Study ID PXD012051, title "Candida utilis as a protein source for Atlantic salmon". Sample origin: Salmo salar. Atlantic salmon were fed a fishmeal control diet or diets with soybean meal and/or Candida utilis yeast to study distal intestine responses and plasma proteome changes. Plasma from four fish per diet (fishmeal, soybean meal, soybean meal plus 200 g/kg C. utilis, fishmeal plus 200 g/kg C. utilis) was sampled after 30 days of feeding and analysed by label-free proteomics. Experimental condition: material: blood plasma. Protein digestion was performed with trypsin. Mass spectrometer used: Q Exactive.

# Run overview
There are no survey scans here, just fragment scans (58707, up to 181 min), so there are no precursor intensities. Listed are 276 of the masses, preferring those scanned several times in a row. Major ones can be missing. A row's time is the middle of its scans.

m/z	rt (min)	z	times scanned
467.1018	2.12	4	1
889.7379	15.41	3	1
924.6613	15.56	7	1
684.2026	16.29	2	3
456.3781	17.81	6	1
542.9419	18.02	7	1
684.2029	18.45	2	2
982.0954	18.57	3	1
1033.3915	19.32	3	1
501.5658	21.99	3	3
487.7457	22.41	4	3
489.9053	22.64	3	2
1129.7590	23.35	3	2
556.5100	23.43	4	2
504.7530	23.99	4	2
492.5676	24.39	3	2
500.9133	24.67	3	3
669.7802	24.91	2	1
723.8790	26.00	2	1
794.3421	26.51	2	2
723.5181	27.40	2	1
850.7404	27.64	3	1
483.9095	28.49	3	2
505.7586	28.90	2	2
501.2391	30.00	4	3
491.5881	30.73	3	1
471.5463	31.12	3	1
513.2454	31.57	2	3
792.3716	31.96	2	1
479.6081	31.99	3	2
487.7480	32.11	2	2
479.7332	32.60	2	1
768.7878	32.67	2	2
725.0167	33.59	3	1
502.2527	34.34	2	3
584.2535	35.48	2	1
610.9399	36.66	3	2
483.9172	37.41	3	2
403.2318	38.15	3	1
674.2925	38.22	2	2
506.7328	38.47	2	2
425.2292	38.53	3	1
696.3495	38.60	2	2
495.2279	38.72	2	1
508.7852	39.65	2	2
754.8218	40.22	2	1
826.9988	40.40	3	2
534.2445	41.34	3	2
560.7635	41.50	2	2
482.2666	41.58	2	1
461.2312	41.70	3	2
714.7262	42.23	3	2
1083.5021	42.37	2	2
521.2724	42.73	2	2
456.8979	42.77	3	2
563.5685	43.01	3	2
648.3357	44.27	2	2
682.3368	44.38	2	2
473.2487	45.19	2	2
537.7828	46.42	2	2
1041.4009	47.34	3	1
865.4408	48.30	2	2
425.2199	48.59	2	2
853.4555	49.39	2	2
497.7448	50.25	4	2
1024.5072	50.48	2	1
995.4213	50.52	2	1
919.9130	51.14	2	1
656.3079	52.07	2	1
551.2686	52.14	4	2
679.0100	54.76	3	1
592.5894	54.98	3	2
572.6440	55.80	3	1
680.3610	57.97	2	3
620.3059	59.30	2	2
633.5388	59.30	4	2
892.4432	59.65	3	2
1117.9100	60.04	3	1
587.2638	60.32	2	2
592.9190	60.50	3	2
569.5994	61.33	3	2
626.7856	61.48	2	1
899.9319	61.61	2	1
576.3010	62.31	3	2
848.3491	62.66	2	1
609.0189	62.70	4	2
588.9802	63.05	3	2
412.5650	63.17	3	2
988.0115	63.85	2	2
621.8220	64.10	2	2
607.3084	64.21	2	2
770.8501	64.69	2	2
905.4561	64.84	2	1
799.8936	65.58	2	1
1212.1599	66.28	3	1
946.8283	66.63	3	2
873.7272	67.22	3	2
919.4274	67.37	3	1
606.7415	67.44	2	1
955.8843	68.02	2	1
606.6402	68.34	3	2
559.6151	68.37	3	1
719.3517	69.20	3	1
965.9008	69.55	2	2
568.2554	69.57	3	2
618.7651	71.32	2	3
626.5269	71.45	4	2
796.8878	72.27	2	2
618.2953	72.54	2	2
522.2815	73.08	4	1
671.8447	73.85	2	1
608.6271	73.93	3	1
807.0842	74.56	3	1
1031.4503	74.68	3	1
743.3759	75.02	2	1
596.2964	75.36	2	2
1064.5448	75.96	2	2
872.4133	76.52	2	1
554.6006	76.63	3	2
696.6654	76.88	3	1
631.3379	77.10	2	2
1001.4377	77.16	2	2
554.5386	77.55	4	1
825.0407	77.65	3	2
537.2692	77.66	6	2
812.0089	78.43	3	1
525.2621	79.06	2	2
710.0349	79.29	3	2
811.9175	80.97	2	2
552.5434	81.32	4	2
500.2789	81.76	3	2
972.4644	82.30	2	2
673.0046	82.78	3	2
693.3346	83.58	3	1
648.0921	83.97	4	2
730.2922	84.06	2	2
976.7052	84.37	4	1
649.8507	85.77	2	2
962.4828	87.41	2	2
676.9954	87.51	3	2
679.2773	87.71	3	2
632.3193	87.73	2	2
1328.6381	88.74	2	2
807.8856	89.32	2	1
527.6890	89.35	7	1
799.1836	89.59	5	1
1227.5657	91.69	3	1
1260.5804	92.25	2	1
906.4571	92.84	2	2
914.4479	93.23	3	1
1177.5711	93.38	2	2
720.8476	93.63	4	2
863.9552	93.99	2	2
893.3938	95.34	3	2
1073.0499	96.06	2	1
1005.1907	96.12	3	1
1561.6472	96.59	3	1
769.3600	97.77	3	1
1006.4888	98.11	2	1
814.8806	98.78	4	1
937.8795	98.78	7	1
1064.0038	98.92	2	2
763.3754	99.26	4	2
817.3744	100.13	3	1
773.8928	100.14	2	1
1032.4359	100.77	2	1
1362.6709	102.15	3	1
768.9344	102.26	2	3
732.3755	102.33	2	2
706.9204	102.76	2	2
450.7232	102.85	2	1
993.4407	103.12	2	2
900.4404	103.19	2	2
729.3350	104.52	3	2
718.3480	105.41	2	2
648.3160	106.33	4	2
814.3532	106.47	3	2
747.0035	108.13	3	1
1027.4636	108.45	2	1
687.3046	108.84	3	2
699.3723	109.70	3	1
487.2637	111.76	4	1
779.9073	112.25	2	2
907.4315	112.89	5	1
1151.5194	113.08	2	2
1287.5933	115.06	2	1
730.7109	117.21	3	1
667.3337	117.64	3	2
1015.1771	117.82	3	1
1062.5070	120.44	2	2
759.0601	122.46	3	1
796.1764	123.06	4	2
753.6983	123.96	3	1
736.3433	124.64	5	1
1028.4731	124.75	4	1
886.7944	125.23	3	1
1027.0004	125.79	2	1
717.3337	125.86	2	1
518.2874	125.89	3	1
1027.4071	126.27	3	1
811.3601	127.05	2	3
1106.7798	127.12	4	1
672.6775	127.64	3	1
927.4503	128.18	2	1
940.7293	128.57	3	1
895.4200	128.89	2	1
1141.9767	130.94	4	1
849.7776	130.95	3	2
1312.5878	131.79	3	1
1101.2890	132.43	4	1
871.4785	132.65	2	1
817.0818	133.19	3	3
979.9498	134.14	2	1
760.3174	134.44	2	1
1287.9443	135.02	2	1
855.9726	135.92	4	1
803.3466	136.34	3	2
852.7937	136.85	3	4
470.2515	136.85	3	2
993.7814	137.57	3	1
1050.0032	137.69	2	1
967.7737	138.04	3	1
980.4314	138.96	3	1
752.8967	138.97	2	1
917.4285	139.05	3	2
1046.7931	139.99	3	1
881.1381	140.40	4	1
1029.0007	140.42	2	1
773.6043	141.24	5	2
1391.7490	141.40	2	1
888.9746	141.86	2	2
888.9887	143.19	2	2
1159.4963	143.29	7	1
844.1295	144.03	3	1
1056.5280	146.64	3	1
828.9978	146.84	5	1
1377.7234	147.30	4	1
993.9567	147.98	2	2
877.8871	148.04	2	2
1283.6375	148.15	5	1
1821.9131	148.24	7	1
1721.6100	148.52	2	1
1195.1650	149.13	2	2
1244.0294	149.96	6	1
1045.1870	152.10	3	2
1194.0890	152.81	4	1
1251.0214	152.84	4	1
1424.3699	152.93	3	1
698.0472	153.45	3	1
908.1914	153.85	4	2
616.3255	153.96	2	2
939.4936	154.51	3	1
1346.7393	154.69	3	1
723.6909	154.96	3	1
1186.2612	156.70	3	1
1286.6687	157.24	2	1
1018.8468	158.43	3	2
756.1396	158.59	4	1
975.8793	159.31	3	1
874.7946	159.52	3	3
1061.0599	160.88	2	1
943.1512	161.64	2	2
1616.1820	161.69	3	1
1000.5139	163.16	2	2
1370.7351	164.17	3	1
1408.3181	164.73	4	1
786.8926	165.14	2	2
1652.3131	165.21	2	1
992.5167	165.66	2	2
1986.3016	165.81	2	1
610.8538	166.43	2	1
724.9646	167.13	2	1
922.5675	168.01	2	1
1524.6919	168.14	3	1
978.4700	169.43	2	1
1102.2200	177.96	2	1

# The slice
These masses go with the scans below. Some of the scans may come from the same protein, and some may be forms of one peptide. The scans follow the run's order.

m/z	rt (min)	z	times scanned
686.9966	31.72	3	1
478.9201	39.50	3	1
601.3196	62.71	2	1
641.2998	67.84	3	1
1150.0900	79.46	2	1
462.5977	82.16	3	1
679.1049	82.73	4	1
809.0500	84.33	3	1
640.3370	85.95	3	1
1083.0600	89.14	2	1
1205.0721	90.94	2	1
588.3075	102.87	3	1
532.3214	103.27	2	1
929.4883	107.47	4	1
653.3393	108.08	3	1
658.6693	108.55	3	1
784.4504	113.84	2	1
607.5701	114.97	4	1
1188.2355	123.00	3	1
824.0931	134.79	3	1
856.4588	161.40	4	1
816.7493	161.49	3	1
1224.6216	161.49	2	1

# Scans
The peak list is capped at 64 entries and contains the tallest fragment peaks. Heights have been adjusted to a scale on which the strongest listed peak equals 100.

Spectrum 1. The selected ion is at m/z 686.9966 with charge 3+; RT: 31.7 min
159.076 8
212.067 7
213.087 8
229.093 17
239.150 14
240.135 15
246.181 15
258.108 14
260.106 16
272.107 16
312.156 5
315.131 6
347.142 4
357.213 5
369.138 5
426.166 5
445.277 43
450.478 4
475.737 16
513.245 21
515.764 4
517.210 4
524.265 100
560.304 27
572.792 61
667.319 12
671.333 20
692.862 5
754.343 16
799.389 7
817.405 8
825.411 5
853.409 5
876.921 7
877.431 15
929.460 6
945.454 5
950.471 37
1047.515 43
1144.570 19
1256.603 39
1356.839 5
Annotated peaks: {"246.181": "y2 +VK", "445.277": "y4 +AQ", "560.304": "y5 +N[Deamidated]", "817.405": "y7 +EQ", "945.454": "y8 +Q", "1256.603": "y11 +PDV", "692.862": "y12++ +K", "159.076": "b2 +AS", "357.213": "y3-NH3", "671.333": "y6-NH3", "799.389": "y7-H2O", "876.921": "y15-NH3++", "272.107": "b3-H2O", "312.156": "int. PDV", "315.131": "int. QN[Deamidated]A", "517.210": "int. MQEQ"}
Candidates, best first:
  ASMQEQKPDVQEQN[Deamidated]AQVK (90%)
Source protein: Apolipoprotein B-100 (LOC106571178, A0A1S3M854)

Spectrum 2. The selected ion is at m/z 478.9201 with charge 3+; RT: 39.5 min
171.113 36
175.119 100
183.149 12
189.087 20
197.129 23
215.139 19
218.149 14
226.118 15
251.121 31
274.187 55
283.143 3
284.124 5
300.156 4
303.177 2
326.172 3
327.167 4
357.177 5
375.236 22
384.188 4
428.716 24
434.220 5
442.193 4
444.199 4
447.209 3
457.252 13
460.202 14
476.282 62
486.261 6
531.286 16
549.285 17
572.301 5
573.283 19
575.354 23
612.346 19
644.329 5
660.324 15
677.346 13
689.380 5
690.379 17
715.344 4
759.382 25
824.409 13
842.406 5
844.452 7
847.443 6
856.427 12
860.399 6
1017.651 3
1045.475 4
Annotated peaks: {"175.119": "y1 +R", "375.236": "y3 +VT", "476.282": "y4 +T", "575.354": "y5 +V", "690.379": "y6 +D", "460.202": "b4", "573.283": "b5 +I", "644.329": "b6 +A", "860.399": "b8 +TD", "844.452": "y8-H2O", "327.167": "b3-H2O", "442.193": "b4-H2O", "300.156": "int. DIA"}
Candidates, best first:
  SKEDIATDVTVTR (98%)
Source protein: Apolipoprotein B-100 (LOC106571178, A0A1S3M854)

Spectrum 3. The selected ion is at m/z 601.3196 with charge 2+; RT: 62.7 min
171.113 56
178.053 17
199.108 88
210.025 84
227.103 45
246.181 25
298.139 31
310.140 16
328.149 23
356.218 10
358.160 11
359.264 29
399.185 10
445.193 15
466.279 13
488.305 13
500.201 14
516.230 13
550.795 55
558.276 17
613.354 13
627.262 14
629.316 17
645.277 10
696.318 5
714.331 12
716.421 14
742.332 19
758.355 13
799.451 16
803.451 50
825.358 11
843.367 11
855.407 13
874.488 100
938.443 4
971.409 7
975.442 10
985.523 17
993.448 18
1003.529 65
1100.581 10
Annotated peaks: {"246.181": "y2 +VK", "359.264": "y3 +L", "488.305": "y4 +E", "716.421": "y6 +DL", "803.451": "y7 +S", "874.488": "y8 +A", "1003.529": "y9 +E", "1100.581": "y10 +P", "550.795": "y10++", "199.108": "b2 +TP", "328.149": "b3 +E", "399.185": "b4 +A", "714.331": "b7 +SDL", "843.367": "b8 +E", "985.523": "y9-H2O", "310.140": "b3-H2O", "696.318": "b7-H2O", "825.358": "b8-H2O", "938.443": "b9-H2O", "171.113": "a2", "227.103": "int. PE", "298.139": "int. PEA", "356.218": "int. LEL", "358.160": "int. DLE", "445.193": "int. SDLE", "500.201": "int. PEASD"}
Candidates, best first:
  TPEASDLELVK (99%)
Source protein: Apolipoprotein B-100 (LOC106571178, A0A1S3M854)

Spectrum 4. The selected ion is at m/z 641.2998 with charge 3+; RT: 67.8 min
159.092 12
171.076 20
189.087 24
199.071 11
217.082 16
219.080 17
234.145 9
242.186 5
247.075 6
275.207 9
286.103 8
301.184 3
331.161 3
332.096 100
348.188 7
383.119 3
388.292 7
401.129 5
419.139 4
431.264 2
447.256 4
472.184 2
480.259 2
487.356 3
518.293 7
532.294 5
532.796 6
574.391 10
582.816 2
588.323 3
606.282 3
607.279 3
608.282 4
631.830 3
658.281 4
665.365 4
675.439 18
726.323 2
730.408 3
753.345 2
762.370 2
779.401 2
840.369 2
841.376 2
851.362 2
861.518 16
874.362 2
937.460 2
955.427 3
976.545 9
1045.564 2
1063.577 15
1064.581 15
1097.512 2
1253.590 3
Annotated peaks: {"234.145": "y2 +SK", "348.188": "y3 +N", "447.256": "y4 +V", "518.293": "y5 +A", "665.365": "y6 +F", "779.401": "y7 +N", "1097.512": "y10 +C[Carbamidomethyl]GT", "1253.590": "y12 +GV", "247.075": "b2 +DM", "726.323": "b7", "331.161": "y3-NH3", "762.370": "y7-NH3", "219.080": "a2"}
Candidates, best first:
  DMATLHGVC[Carbamidomethyl]GTNFAVNSK (99%)
Source protein: Apolipoprotein B-100 (LOC106571178, A0A1S3M854)
Looks chimeric with: DTSDWTSVLKK [z=2] - b2 217.082, y2 275.207, y3 388.292, b4 419.139, y4 487.356, y5 574.391, y6 675.439, y7 861.518, y8 976.545, y9 1063.577

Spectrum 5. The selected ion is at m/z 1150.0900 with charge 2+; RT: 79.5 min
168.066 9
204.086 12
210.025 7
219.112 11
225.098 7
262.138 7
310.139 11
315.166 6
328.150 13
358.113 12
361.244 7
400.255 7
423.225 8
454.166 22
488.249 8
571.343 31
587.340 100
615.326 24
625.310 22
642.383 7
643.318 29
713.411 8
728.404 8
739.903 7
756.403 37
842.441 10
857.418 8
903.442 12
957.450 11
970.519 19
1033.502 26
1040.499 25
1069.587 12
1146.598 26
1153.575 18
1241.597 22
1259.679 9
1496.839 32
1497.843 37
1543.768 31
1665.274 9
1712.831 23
Annotated peaks: {"361.244": "y3 +TIK", "587.340": "y5 +PE", "903.442": "y8 +SND", "1040.499": "y9 +H", "1153.575": "y10 +I", "1543.768": "y13 +YNI", "219.112": "b2 +AF", "643.318": "b6", "756.403": "b7 +I", "1033.502": "b9 +YN", "1146.598": "b10 +I", "1259.679": "b11 +I", "1712.831": "b15", "488.249": "b5-H2O", "625.310": "b6-H2O", "615.326": "a6", "728.404": "a7", "225.098": "int. SH", "310.139": "int. PET-H2O", "328.150": "int. PET", "454.166": "int. HSND"}
Candidates, best first:
  AFVTSHIYNIIHSNDPETIK (90%)
Source protein: Apolipoprotein B-100 (LOC106571178, A0A1S3M854)

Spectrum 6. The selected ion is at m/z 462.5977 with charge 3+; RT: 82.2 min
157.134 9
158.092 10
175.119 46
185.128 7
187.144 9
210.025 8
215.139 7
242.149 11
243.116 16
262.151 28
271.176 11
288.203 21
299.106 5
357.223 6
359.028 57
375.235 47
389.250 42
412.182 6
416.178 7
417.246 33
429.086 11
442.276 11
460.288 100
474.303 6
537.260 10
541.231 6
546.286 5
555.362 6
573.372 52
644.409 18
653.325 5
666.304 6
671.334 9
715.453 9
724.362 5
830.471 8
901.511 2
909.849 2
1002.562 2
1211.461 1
Annotated peaks: {"175.119": "y1 +R", "288.203": "y2 +L", "389.250": "y3 +T", "460.288": "y4 +A", "573.372": "y5 +L", "644.409": "y6 +A", "715.453": "y7 +A", "830.471": "y8 +D", "901.511": "y9 +A", "1002.562": "y10 +T", "671.334": "b7", "158.092": "y1-NH3", "271.176": "y2-NH3", "442.276": "y4-H2O", "555.362": "y5-H2O", "653.325": "b7-H2O", "724.362": "b8-H2O", "157.134": "int. AI-CO", "185.128": "int. AI", "187.144": "int. TL-CO", "215.139": "int. TL", "242.149": "int. IQ", "416.178": "int. QTAD"}
Candidates, best first:
  AAIQTADAALATLR (99%)
Source protein: Apolipoprotein B-100 (LOC106571178, A0A1S3M854)

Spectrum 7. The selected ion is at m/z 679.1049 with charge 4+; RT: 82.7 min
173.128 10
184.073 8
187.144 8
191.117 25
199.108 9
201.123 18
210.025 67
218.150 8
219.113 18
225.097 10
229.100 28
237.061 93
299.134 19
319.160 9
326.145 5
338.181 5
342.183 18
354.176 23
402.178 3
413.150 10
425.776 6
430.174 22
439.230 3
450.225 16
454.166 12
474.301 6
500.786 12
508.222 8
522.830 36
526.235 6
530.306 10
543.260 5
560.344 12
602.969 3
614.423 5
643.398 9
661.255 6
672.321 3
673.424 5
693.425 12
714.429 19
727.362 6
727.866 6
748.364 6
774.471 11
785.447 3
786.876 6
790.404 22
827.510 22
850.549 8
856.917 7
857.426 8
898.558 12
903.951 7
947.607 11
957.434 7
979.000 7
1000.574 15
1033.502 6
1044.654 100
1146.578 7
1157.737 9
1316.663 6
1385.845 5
Annotated peaks: {"319.160": "y3 +GDK", "560.344": "y5 +KL", "673.424": "y6 +I", "774.471": "y7 +T", "1000.574": "y9 +PE", "500.786": "y9++", "1316.663": "y12 +SND", "727.362": "y13++ +H", "979.000": "y17++", "219.113": "b2 +AF", "1033.502": "b9", "1146.578": "b10 +I", "856.917": "b15++", "790.404": "b14-H2O++", "191.117": "a2", "727.866": "y13++ M+1", "857.426": "b15++ M+1"}
Candidates, best first:
  AFVTSHIYNIIHSNDPETIKLGDK as its M+1 isotope (90%)
Source protein: Apolipoprotein B-100 (LOC106571178, A0A1S3M854)

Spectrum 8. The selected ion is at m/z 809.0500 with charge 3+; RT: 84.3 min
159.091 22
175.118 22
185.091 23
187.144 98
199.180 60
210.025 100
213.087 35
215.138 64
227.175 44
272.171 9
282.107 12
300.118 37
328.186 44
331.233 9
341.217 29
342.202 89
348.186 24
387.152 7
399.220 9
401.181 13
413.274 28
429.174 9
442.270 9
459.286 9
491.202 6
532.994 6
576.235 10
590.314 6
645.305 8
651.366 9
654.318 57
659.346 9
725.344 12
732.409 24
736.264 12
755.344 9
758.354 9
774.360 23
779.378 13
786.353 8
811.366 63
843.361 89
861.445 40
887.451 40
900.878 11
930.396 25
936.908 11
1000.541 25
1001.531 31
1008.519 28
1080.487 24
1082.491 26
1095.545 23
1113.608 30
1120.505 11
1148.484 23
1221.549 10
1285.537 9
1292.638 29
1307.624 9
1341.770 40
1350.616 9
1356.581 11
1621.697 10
Annotated peaks: {"175.118": "y1 +R", "758.354": "y6", "930.396": "y8 +GD", "843.361": "y15++", "900.878": "y16++ +D", "227.175": "b2 +IL", "342.202": "b3 +D", "1082.491": "b20++", "811.366": "y15-CH4SO++", "199.180": "a2", "328.186": "int. LDV", "399.220": "int. DVLA"}
Candidates, best first:
  ILDVLADPTM[Oxidation]ATTHGDYTTMSR (85%)
Source protein: Apolipoprotein B-100 (LOC106571178, A0A1S3M854)

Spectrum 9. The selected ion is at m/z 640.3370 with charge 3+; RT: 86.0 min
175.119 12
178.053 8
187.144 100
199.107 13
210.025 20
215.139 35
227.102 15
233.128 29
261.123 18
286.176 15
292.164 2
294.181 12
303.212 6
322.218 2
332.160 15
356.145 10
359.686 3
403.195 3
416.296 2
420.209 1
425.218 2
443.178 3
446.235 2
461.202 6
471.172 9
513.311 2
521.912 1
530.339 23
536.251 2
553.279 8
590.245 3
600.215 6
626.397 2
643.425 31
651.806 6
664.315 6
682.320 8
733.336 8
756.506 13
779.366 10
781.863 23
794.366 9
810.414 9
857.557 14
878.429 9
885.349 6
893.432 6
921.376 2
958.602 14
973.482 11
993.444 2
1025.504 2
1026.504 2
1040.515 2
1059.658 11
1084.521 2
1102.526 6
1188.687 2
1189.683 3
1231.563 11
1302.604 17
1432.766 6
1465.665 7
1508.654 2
Annotated peaks: {"175.119": "y1 +R", "303.212": "y2 +K", "416.296": "y3 +I", "530.339": "y4 +N", "643.425": "y5 +L", "322.218": "y5++", "756.506": "y6 +I", "857.557": "y7 +T", "958.602": "y8 +T", "1059.658": "y9 +T", "1188.687": "y10 +E", "1432.766": "y12 +ED", "513.311": "y4-NH3", "626.397": "y5-NH3", "356.145": "int. PEE", "471.172": "int. PEED", "600.215": "int. PEEDE", "1189.683": "y10 M+1"}
Candidates, best first:
  LFPEEDETTTILNIKR (90%)
Source protein: Apolipoprotein B-100 (LOC106571178, A0A1S3M854)
Looks chimeric with: TLAAPYAEEYKEQMFK [z=3] - b2 215.139, b3 286.176, y2 294.181, y3 425.218, y4 553.279, y5 682.320, y6 810.414, y7 973.482, y8 1102.526, y9 1231.563, y10 1302.604, y11 1465.665

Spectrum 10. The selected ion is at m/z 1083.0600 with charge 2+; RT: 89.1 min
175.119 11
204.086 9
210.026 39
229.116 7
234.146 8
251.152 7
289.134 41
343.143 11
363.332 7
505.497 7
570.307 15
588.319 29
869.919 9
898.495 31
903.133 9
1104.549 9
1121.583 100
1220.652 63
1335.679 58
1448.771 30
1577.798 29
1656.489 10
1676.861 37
Annotated peaks: {"175.119": "y1 +R", "1121.583": "y9", "1220.652": "y10 +V", "1335.679": "y11 +D", "1448.771": "y12 +I", "1577.798": "y13 +E", "1676.861": "y14 +V", "588.319": "b5", "1104.549": "y9-NH3", "343.143": "b3-H2O", "570.307": "b5-H2O", "289.134": "int. C[Carbamidomethyl]K"}
Candidates, best first:
  VTC[Carbamidomethyl]KVEIDVPQTC[Carbamidomethyl]SFILR (90%)
Source protein: Apolipoprotein B-100 (LOC106571178, A0A1S3M854)

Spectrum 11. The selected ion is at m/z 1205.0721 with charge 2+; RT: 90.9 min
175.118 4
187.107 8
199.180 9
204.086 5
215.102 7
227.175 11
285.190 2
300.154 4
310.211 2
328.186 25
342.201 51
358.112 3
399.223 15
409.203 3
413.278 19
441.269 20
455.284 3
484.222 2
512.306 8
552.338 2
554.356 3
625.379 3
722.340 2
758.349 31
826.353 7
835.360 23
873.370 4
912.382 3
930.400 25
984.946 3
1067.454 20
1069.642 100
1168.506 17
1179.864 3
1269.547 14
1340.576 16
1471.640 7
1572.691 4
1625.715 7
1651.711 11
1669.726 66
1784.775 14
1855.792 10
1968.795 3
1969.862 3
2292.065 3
Compared with scan 8, the neutral mass is about 16.00 Da lighter. The peaks in common include scan 8's b2, b3, y1, y6 and y8. Moved by the same mass, divided by the ion's charge: scan 8's y15++ to 835.360.
Annotated peaks: {"175.118": "y1 +R", "758.349": "y6", "873.370": "y7 +D", "930.400": "y8 +G", "1067.454": "y9 +H", "1168.506": "y10 +T", "1269.547": "y11 +T", "1340.576": "y12 +A", "1471.640": "y13 +M", "1572.691": "y14 +T", "1669.726": "y15 +P", "835.360": "y15++", "1784.775": "y16 +D", "1855.792": "y17 +A", "984.946": "y18++ +L", "227.175": "b2 +IL", "342.201": "b3 +D", "441.269": "b4 +V", "554.356": "b5 +L", "625.379": "b6 +A", "912.382": "y8-H2O", "1651.711": "y15-H2O", "826.353": "y15-H2O++", "199.180": "a2", "413.278": "a4", "187.107": "int. DV-CO", "215.102": "int. DV", "300.154": "int. LAD", "328.186": "int. LDV", "399.223": "int. DVLA"}
Candidates, best first:
  ILDVLADPTMATTHGDYTTMSR (99%)
Source protein: Apolipoprotein B-100 (LOC106571178, A0A1S3M854)

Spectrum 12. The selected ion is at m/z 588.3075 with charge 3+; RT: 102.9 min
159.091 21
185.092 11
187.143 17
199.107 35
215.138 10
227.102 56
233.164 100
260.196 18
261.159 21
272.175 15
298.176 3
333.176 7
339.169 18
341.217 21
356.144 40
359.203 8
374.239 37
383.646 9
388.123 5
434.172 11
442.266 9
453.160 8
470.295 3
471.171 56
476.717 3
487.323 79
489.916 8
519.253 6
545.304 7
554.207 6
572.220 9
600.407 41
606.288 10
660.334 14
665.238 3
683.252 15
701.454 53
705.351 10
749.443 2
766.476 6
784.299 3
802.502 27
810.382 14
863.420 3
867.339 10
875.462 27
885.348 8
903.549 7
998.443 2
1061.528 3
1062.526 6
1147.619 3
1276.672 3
Against scan 9, this peptide measures about 156.09 Da lighter. Shifted by that mass: scan 9's y6 to 600.407 (y5 here), y7 to 701.454 (y6 here), y8 to 802.502 (y7 here), y9 to 903.549 (y8 here), y12 to 1276.672 (y11 here).
Annotated peaks: {"260.196": "y2 +IK", "374.239": "y3 +N", "487.323": "y4 +L", "600.407": "y5 +I", "701.454": "y6 +T", "802.502": "y7 +T", "903.549": "y8 +T", "1147.619": "y10 +DE", "1276.672": "y11 +E", "261.159": "b2 +LF", "470.295": "y4-NH3", "233.164": "a2", "187.143": "int. TI-CO", "199.107": "int. PE-CO", "215.138": "int. TI", "227.102": "int. PE", "341.217": "int. ILN", "356.144": "int. PEE", "442.266": "int. TILN", "471.171": "int. PEED"}
Candidates, best first:
  LFPEEDETTTILNIK (99%)
Source protein: Apolipoprotein B-100 (LOC106571178, A0A1S3M854)

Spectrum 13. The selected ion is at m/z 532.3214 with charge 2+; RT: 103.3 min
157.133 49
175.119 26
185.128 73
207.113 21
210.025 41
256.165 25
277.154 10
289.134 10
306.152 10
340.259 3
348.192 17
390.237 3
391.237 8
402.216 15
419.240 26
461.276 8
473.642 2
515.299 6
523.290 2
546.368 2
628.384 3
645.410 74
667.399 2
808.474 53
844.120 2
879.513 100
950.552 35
Annotated peaks: {"175.119": "y1 +R", "419.240": "y3 +LM", "645.410": "y5 +LI", "808.474": "y6 +Y", "879.513": "y7 +A", "950.552": "y8 +A", "185.128": "b2 +LA", "256.165": "b3 +A", "289.134": "y2-NH3", "402.216": "y3-NH3", "515.299": "y4-NH3", "628.384": "y5-NH3", "157.133": "a2", "277.154": "int. YL", "340.259": "int. LIL", "348.192": "int. AYL", "390.237": "int. YLI", "461.276": "int. AYLI"}
Candidates, best first:
  LAAYLILMR (99%)
Source protein: Apolipoprotein B-100 (LOC106571178, A0A1S3M854)

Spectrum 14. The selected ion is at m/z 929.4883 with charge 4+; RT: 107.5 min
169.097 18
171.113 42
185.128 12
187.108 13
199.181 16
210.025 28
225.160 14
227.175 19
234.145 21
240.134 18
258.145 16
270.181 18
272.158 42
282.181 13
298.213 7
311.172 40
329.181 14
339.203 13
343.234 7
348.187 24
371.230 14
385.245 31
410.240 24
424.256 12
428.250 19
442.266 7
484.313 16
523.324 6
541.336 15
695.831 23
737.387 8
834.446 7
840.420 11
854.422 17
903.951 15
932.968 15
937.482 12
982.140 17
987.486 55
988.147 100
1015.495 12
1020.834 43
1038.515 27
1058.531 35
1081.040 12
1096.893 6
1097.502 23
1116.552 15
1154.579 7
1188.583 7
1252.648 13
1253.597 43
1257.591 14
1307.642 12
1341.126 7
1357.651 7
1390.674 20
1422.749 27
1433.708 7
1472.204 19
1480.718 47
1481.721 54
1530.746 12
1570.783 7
Annotated peaks: {"234.145": "y2 +SK", "348.187": "y3 +N", "937.482": "y9", "1097.502": "y10 +C[Carbamidomethyl]", "1253.597": "y12 +GV", "1390.674": "y13 +H", "695.831": "y13++", "903.951": "y17++", "1480.718": "y27++", "987.486": "y27+++", "171.113": "b2 +GI", "270.181": "b3 +V", "428.250": "b5 +SA", "541.336": "b6 +L", "737.387": "b21+++", "1472.204": "y27-NH3++", "339.203": "b4-H2O", "410.240": "b5-H2O", "523.324": "b6-H2O", "240.134": "int. VSA-H2O", "258.145": "int. VSA", "272.158": "int. SAL", "282.181": "int. PAL", "298.213": "int. ALI", "371.230": "int. IVSA", "385.245": "int. SALI"}
Candidates, best first:
  GIVSALIVPALEEEKNKDMATLHGVC[Carbamidomethyl]GTNFAVNSK as its M+2 isotope (90%)
Source protein: Apolipoprotein B-100 (LOC106571178, A0A1S3M854)

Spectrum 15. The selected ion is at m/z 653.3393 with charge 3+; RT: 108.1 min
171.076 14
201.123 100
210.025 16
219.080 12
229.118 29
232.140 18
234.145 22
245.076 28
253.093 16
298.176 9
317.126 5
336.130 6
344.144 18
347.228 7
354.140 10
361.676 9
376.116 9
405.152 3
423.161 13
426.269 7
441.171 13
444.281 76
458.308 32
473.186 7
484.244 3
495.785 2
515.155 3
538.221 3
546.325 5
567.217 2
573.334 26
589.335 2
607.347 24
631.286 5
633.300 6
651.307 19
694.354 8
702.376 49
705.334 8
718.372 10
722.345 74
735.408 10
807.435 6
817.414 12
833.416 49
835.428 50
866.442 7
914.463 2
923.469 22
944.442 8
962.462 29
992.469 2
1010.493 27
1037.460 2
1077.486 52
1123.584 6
Annotated peaks: {"234.145": "y2 +SK", "347.228": "y3 +L", "444.281": "y4 +P", "607.347": "y5 +Y", "735.408": "y6 +Q", "866.442": "y7 +M", "923.469": "y8 +G", "1010.493": "y9 +S", "1123.584": "y10 +I", "253.093": "b2 +DH", "354.140": "b3 +T", "441.171": "b4 +S", "538.221": "b5 +P", "651.307": "b6 +L", "722.345": "b7 +A", "361.676": "b7++", "835.428": "b8 +I", "426.269": "y4-H2O", "589.335": "y5-H2O", "718.372": "y6-NH3", "702.376": "y13-NH3++", "336.130": "b3-H2O", "423.161": "b4-H2O", "633.300": "b6-H2O", "817.414": "b8-H2O", "694.354": "a7", "807.435": "a8", "201.123": "int. IS", "298.176": "int. SPL", "317.126": "int. GMQ"}
Candidates, best first:
  DHTSPLAIISGMQYPLSK (99%)
Source protein: Apolipoprotein B-100 (LOC106571178, A0A1S3M854)
Looks chimeric with: DLDEMEDILGR [z=2] - b2 229.118, y2 232.140, b3 344.144, y4 458.308, b4 473.186, y5 573.334, y7 833.416, y8 962.462, y9 1077.486

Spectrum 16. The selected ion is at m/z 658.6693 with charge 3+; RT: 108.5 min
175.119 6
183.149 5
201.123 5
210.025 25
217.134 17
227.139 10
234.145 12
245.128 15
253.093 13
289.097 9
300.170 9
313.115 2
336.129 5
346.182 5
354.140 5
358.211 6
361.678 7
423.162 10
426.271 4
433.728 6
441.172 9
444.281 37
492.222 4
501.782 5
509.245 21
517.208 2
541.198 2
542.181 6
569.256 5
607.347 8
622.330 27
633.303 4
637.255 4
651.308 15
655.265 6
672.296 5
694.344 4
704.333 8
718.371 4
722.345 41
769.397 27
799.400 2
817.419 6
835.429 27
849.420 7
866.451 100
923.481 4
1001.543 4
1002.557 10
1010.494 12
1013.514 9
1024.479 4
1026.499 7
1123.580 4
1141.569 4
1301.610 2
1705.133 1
Compared with scan 15, this peptide measures about 15.99 Da heavier. Shared peaks include scan 15's b4, b6, b7, b7++, b8, y2, y4 and y5. Shifted by that mass: that scan's y9 to 1026.499.
Annotated peaks: {"234.145": "y2 +SK", "444.281": "y4 +PL", "607.347": "y5 +Y", "1026.499": "y9", "253.093": "b2 +DH", "354.140": "b3 +T", "441.172": "b4 +S", "651.308": "b6 +PL", "722.345": "b7 +A", "361.678": "b7++", "835.429": "b8 +I", "426.271": "y4-H2O", "718.371": "y6-NH3", "336.129": "b3-H2O", "423.162": "b4-H2O", "633.303": "b6-H2O", "704.333": "b7-H2O", "817.419": "b8-H2O"}
Candidates, best first:
  DHTSPLAIISGM[Oxidation]QYPLSK (99%)
Source protein: Apolipoprotein B-100 (LOC106571178, A0A1S3M854)

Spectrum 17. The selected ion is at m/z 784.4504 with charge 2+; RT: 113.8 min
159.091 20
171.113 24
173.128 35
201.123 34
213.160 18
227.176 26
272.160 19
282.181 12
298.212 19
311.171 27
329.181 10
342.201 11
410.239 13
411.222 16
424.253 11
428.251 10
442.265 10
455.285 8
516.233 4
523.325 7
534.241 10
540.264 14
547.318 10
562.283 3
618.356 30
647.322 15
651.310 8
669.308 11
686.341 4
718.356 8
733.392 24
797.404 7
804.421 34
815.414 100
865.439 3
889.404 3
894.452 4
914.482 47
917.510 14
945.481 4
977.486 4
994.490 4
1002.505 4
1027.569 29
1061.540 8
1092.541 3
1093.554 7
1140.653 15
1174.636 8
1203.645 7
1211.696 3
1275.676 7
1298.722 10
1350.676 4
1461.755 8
Annotated peaks: {"534.241": "y4", "647.322": "y5 +L", "718.356": "y6 +A", "815.414": "y7 +P", "914.482": "y8 +V", "1027.569": "y9 +I", "1140.653": "y10 +L", "1211.696": "y11 +A", "1298.722": "y12 +S", "171.113": "b2 +GI", "428.251": "b5 +VSA", "516.233": "y4-H2O", "797.404": "y7-H2O", "410.239": "b5-H2O", "523.325": "b6-H2O", "272.160": "int. SAL", "282.181": "int. PAL", "298.212": "int. ALI", "411.222": "int. PALE", "540.264": "int. PALEE", "669.308": "int. PALEEE"}
Candidates, best first:
  GIVSALIVPALEEEK (99%)
Source protein: Apolipoprotein B-100 (LOC106571178, A0A1S3M854)

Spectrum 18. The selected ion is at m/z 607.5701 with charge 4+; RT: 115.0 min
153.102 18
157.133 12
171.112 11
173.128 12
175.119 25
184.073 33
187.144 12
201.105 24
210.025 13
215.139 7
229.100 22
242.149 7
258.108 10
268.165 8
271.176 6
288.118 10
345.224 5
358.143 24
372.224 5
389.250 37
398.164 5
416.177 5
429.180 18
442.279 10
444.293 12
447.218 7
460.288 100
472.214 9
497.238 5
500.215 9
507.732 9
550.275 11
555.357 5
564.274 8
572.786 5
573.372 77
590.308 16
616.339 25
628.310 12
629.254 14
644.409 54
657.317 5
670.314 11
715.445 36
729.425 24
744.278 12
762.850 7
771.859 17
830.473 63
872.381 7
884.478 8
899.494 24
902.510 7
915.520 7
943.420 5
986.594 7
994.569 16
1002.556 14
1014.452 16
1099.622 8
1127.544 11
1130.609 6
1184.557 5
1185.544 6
Compared with scan 6, this peptide measures about 1041.48 Da heavier. The peaks in common include scan 6's y1, y3, y4, y5, y6, y7, y8 and y10.
Annotated peaks: {"175.119": "y1 +R", "389.250": "y3 +TL", "460.288": "y4 +A", "573.372": "y5 +L", "644.409": "y6 +A", "715.445": "y7 +A", "830.473": "y8 +D", "1002.556": "y10 +TA", "1130.609": "y11 +Q", "171.112": "b2 +GL", "268.165": "b3 +P", "1184.557": "b12", "271.176": "y2-NH3", "372.224": "y3-NH3", "442.279": "y4-H2O", "555.357": "y5-H2O", "884.478": "y9-NH3", "153.102": "b2-H2O", "187.144": "int. TL-CO", "201.105": "int. PM-CO", "215.139": "int. TL", "229.100": "int. PM", "242.149": "int. IQ", "258.108": "int. ADA", "288.118": "int. TAD", "358.143": "int. PME", "416.177": "int. QTAD", "429.180": "int. PMEA", "500.215": "int. PMEAA"}
Candidates, best first:
  GLPMEAAEDKAAIQTADAALATLR (99%)
Source protein: Apolipoprotein B-100 (LOC106571178, A0A1S3M854)

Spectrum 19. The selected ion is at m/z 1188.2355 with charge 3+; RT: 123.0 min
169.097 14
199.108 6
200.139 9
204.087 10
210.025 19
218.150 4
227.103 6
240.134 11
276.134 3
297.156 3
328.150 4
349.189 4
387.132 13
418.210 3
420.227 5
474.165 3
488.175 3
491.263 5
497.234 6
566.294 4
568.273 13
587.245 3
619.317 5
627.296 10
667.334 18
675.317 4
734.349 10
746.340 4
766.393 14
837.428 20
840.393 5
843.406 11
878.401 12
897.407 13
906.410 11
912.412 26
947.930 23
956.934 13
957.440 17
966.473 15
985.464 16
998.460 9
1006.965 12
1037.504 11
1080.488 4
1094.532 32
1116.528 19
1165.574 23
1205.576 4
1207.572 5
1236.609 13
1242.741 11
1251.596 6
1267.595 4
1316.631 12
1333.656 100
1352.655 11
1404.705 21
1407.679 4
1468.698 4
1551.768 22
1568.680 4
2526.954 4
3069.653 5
Annotated peaks: {"218.150": "y2 +AK", "349.189": "y3 +M", "420.227": "y4 +A", "491.263": "y5 +A", "619.317": "y6 +Q", "766.393": "y7 +F", "837.428": "y8 +A", "966.473": "y9 +E", "1037.504": "y10 +A", "1094.532": "y11 +G", "1165.574": "y12 +A", "1236.609": "y13 +A", "1333.656": "y14 +P", "667.334": "y14++", "1404.705": "y15 +A", "1551.768": "y16 +F", "199.108": "b2 +TP", "328.150": "b3 +E", "488.175": "b4 +C[Carbamidomethyl]", "1116.528": "b10", "627.296": "b11++ +H", "1352.655": "b12 +V", "734.349": "b13++ +D", "956.934": "b18++", "200.139": "y2-H2O", "1316.631": "y14-NH3", "840.393": "b15-H2O++", "912.412": "b17-H2O++", "947.930": "b18-H2O++", "169.097": "int. AP", "227.103": "int. PE", "240.134": "int. APA", "276.134": "int. FQ", "297.156": "int. PAAG", "387.132": "int. PEC[Carbamidomethyl]", "418.210": "int. AFQA", "474.165": "int. PEC[Carbamidomethyl]S", "497.234": "int. PAAGAE", "957.440": "b18++ M+1"}
Candidates, best first:
  TPEC[Carbamidomethyl]SLSEVIHVDTEGSAVFAPAAGAEAFQAAMAK (99%)
Source protein: Apolipoprotein B-100 (LOC106571178, A0A1S3M854)

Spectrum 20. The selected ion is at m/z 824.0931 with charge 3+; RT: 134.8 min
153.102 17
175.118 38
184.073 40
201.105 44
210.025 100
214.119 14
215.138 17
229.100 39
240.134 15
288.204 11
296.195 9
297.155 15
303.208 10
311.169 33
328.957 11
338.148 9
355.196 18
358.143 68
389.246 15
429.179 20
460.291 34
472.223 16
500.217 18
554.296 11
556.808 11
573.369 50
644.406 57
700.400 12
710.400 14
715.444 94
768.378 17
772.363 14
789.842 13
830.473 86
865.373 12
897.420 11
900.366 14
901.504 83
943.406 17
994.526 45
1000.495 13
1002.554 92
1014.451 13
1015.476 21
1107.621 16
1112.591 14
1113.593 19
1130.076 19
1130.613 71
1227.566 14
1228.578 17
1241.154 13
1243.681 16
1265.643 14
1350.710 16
Compared with scan 18, this peptide measures about 43.01 Da heavier. Recurring here: scan 18's y3, y4, y5, y6, y7, y8, y10 and y11. Shifted by that mass: that scan's b2 to 214.119, b3 to 311.169, b12 to 1227.566.
Annotated peaks: {"175.118": "y1 +R", "288.204": "y2 +L", "389.246": "y3 +T", "460.291": "y4 +A", "573.369": "y5 +L", "644.406": "y6 +A", "715.444": "y7 +A", "830.473": "y8 +D", "901.504": "y9 +A", "1002.554": "y10 +T", "1130.613": "y11 +Q", "1243.681": "y12 +I", "214.119": "b2 +[Carbamyl]-GL", "311.169": "b3 +P", "1227.566": "b12", "1112.591": "y11-H2O", "1113.593": "y11-NH3", "556.808": "y11-H2O++", "201.105": "int. PM-CO", "215.138": "int. TL", "229.100": "int. PM", "358.143": "int. PME", "429.179": "int. PMEA", "500.217": "int. PMEAA", "1228.578": "b12 M+1"}
Candidates, best first:
  [Carbamyl]-GLPMEAAEDKAAIQTADAALATLR (85%)
Source protein: Apolipoprotein B-100 (LOC106571178, A0A1S3M854)

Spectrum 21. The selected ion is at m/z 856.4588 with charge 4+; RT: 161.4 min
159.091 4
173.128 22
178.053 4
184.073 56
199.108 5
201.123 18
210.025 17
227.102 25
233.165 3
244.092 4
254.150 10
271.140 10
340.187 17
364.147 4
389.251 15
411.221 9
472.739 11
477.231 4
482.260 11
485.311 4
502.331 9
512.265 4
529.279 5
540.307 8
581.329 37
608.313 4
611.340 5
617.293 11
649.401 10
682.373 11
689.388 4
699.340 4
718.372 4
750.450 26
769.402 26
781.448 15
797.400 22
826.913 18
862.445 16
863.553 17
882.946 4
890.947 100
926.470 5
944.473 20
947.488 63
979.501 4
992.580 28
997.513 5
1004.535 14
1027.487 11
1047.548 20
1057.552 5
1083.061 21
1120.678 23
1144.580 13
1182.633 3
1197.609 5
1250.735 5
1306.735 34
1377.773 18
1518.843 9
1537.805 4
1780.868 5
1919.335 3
Annotated peaks: {"389.251": "y3 +TLR", "502.331": "y4 +L", "649.401": "y5 +F", "750.450": "y6 +T", "992.580": "y8 +EL", "1120.678": "y9 +K", "1306.735": "y11 +GE", "1377.773": "y12 +A", "689.388": "y12++", "1537.805": "y13 +C[Carbamidomethyl]", "769.402": "y13++", "826.913": "y14++ +D", "862.445": "y15++ +A", "1780.868": "y16 +G", "890.947": "y16++", "947.488": "y17++ +L", "1047.548": "y19++ +SL", "1083.061": "y20++ +A", "201.123": "b2 +VT", "540.307": "b5 +PEI", "611.340": "b6 +A", "682.373": "b7 +A", "781.448": "b8 +V", "997.513": "b10 +SE", "1144.580": "b11 +F", "485.311": "y4-NH3", "979.501": "b10-H2O", "173.128": "a2", "199.108": "int. TP", "227.102": "int. PE", "244.092": "int. GAD", "340.187": "int. PEI", "364.147": "int. SEF", "411.221": "int. PEIA", "477.231": "int. SEFL", "482.260": "int. PEIAA", "581.329": "int. PEIAAV"}
Candidates, best first:
  VTPEIAAVSEFLASLLGADC[Carbamidomethyl]AGEKELTFLTLR as its M+1 isotope (99%)
Source protein: Apolipoprotein B-100 (LOC106571178, A0A1S3M854)

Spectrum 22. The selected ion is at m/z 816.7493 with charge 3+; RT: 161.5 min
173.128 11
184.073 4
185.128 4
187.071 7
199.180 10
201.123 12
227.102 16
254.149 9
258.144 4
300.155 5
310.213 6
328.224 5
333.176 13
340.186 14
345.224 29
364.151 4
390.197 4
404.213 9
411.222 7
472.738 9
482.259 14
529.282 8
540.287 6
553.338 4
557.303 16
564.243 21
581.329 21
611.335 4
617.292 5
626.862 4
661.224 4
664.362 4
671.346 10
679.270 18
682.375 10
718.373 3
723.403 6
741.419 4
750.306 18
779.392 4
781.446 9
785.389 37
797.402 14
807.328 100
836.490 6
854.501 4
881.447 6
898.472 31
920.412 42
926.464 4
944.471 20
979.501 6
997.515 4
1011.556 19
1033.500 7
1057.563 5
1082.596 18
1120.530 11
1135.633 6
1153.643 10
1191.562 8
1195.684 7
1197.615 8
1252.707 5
Annotated peaks: {"333.176": "y3 +GEK", "404.213": "y4 +A", "564.243": "y5 +C[Carbamidomethyl]", "679.270": "y6 +D", "750.306": "y7 +A", "807.328": "y8 +G", "920.412": "y9 +L", "1033.500": "y10 +L", "1120.530": "y11 +S", "1191.562": "y12 +A", "201.123": "b2 +VT", "611.335": "b6", "682.375": "b7 +A", "781.446": "b8 +V", "997.515": "b10 +SE", "258.144": "y2-H2O", "664.362": "b7-H2O", "979.501": "b10-H2O", "173.128": "a2", "185.128": "int. IA", "187.071": "int. AD", "227.102": "int. PE", "340.186": "int. PEI", "364.151": "int. SEF", "411.222": "int. PEIA", "482.259": "int. PEIAA", "581.329": "int. PEIAAV"}
Candidates, best first:
  VTPEIAAVSEFLASLLGADC[Carbamidomethyl]AGEK (99%)
Source protein: Apolipoprotein B-100 (LOC106571178, A0A1S3M854)

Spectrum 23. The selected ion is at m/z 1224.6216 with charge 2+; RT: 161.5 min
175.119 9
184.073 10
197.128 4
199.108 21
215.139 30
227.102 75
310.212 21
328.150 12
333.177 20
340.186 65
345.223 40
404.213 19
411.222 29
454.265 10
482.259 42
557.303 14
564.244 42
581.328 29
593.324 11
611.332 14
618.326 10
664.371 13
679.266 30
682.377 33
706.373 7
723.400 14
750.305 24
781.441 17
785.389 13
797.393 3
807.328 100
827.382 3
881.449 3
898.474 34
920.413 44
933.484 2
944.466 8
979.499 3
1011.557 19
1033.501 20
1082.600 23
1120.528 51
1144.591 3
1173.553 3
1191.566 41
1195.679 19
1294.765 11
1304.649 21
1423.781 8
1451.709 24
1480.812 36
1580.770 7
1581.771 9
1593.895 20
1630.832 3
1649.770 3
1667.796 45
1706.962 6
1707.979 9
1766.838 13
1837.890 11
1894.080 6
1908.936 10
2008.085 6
Same neutral mass as scan 22, at another charge and at about the same time. Recurring here: that scan's y5, y6, y7, y8, y9, y10, y11 and y12.
Annotated peaks: {"333.177": "y3 +GEK", "404.213": "y4 +A", "564.244": "y5 +C[Carbamidomethyl]", "679.266": "y6 +D", "750.305": "y7 +A", "807.328": "y8 +G", "920.413": "y9 +L", "1033.501": "y10 +L", "1120.528": "y11 +S", "1191.566": "y12 +A", "1304.649": "y13 +L", "1451.709": "y14 +F", "1580.770": "y15 +E", "1667.796": "y16 +S", "1766.838": "y17 +V", "1837.890": "y18 +A", "1908.936": "y19 +A", "611.332": "b6", "682.377": "b7 +A", "781.441": "b8 +V", "1144.591": "b11 +SEF", "1173.553": "y12-H2O", "1649.770": "y16-H2O", "593.324": "b6-H2O", "664.371": "b7-H2O", "979.499": "b10-H2O", "199.108": "int. TP", "227.102": "int. PE", "328.150": "int. TPE", "340.186": "int. PEI", "411.222": "int. PEIA", "482.259": "int. PEIAA", "581.328": "int. PEIAAV", "1581.771": "y15 M+1"}
Candidates, best first:
  VTPEIAAVSEFLASLLGADC[Carbamidomethyl]AGEK (99%)
Source protein: Apolipoprotein B-100 (LOC106571178, A0A1S3M854)

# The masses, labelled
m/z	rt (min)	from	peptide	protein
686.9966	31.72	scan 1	ASMQEQKPDVQEQN[Deamidated]AQVK	Apolipoprotein B-100 (A0A1S3M854)
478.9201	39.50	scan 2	SKEDIATDVTVTR	Apolipoprotein B-100 (A0A1S3M854)
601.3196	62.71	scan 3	TPEASDLELVK	Apolipoprotein B-100 (A0A1S3M854)
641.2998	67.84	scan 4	DMATLHGVC[Carbamidomethyl]GTNFAVNSK	Apolipoprotein B-100 (A0A1S3M854)
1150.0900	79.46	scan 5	AFVTSHIYNIIHSNDPETIK	Apolipoprotein B-100 (A0A1S3M854)
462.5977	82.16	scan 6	AAIQTADAALATLR	Apolipoprotein B-100 (A0A1S3M854)
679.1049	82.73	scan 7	AFVTSHIYNIIHSNDPETIKLGDK as its M+1 isotope	Apolipoprotein B-100 (A0A1S3M854)
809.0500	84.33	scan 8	ILDVLADPTM[Oxidation]ATTHGDYTTMSR	Apolipoprotein B-100 (A0A1S3M854)
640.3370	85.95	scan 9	LFPEEDETTTILNIKR	Apolipoprotein B-100 (A0A1S3M854)
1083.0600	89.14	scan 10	VTC[Carbamidomethyl]KVEIDVPQTC[Carbamidomethyl]SFILR	Apolipoprotein B-100 (A0A1S3M854)
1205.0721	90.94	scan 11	ILDVLADPTMATTHGDYTTMSR	Apolipoprotein B-100 (A0A1S3M854)
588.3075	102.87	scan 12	LFPEEDETTTILNIK	Apolipoprotein B-100 (A0A1S3M854)
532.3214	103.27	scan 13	LAAYLILMR	Apolipoprotein B-100 (A0A1S3M854)
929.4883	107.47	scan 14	GIVSALIVPALEEEKNKDMATLHGVC[Carbamidomethyl]GTNFAVNSK as its M+2 isotope	Apolipoprotein B-100 (A0A1S3M854)
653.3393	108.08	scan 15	DHTSPLAIISGMQYPLSK	Apolipoprotein B-100 (A0A1S3M854)
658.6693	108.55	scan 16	DHTSPLAIISGM[Oxidation]QYPLSK	Apolipoprotein B-100 (A0A1S3M854)
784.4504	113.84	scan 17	GIVSALIVPALEEEK	Apolipoprotein B-100 (A0A1S3M854)
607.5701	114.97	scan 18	GLPMEAAEDKAAIQTADAALATLR	Apolipoprotein B-100 (A0A1S3M854)
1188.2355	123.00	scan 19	TPEC[Carbamidomethyl]SLSEVIHVDTEGSAVFAPAAGAEAFQAAMAK	Apolipoprotein B-100 (A0A1S3M854)
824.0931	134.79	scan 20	[Carbamyl]-GLPMEAAEDKAAIQTADAALATLR	Apolipoprotein B-100 (A0A1S3M854)
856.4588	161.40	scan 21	VTPEIAAVSEFLASLLGADC[Carbamidomethyl]AGEKELTFLTLR as its M+1 isotope	Apolipoprotein B-100 (A0A1S3M854)
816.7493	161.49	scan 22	VTPEIAAVSEFLASLLGADC[Carbamidomethyl]AGEK	Apolipoprotein B-100 (A0A1S3M854)
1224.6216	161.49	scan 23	VTPEIAAVSEFLASLLGADC[Carbamidomethyl]AGEK	Apolipoprotein B-100 (A0A1S3M854)

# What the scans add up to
- Scans 1, 2, 3, 4, 5, 6, 7, 8, 9, 10, 11, 12, 13, 14, 15, 16, 17, 18, 19, 20, 21, 22 and 23: 19 peptides of Apolipoprotein B-100 (LOC106571178, A0A1S3M854). These scans cover residues 68-120, 135-196, 209-226, 297-320, 449-480, 549-568 and 573-636 of its 3313 residues.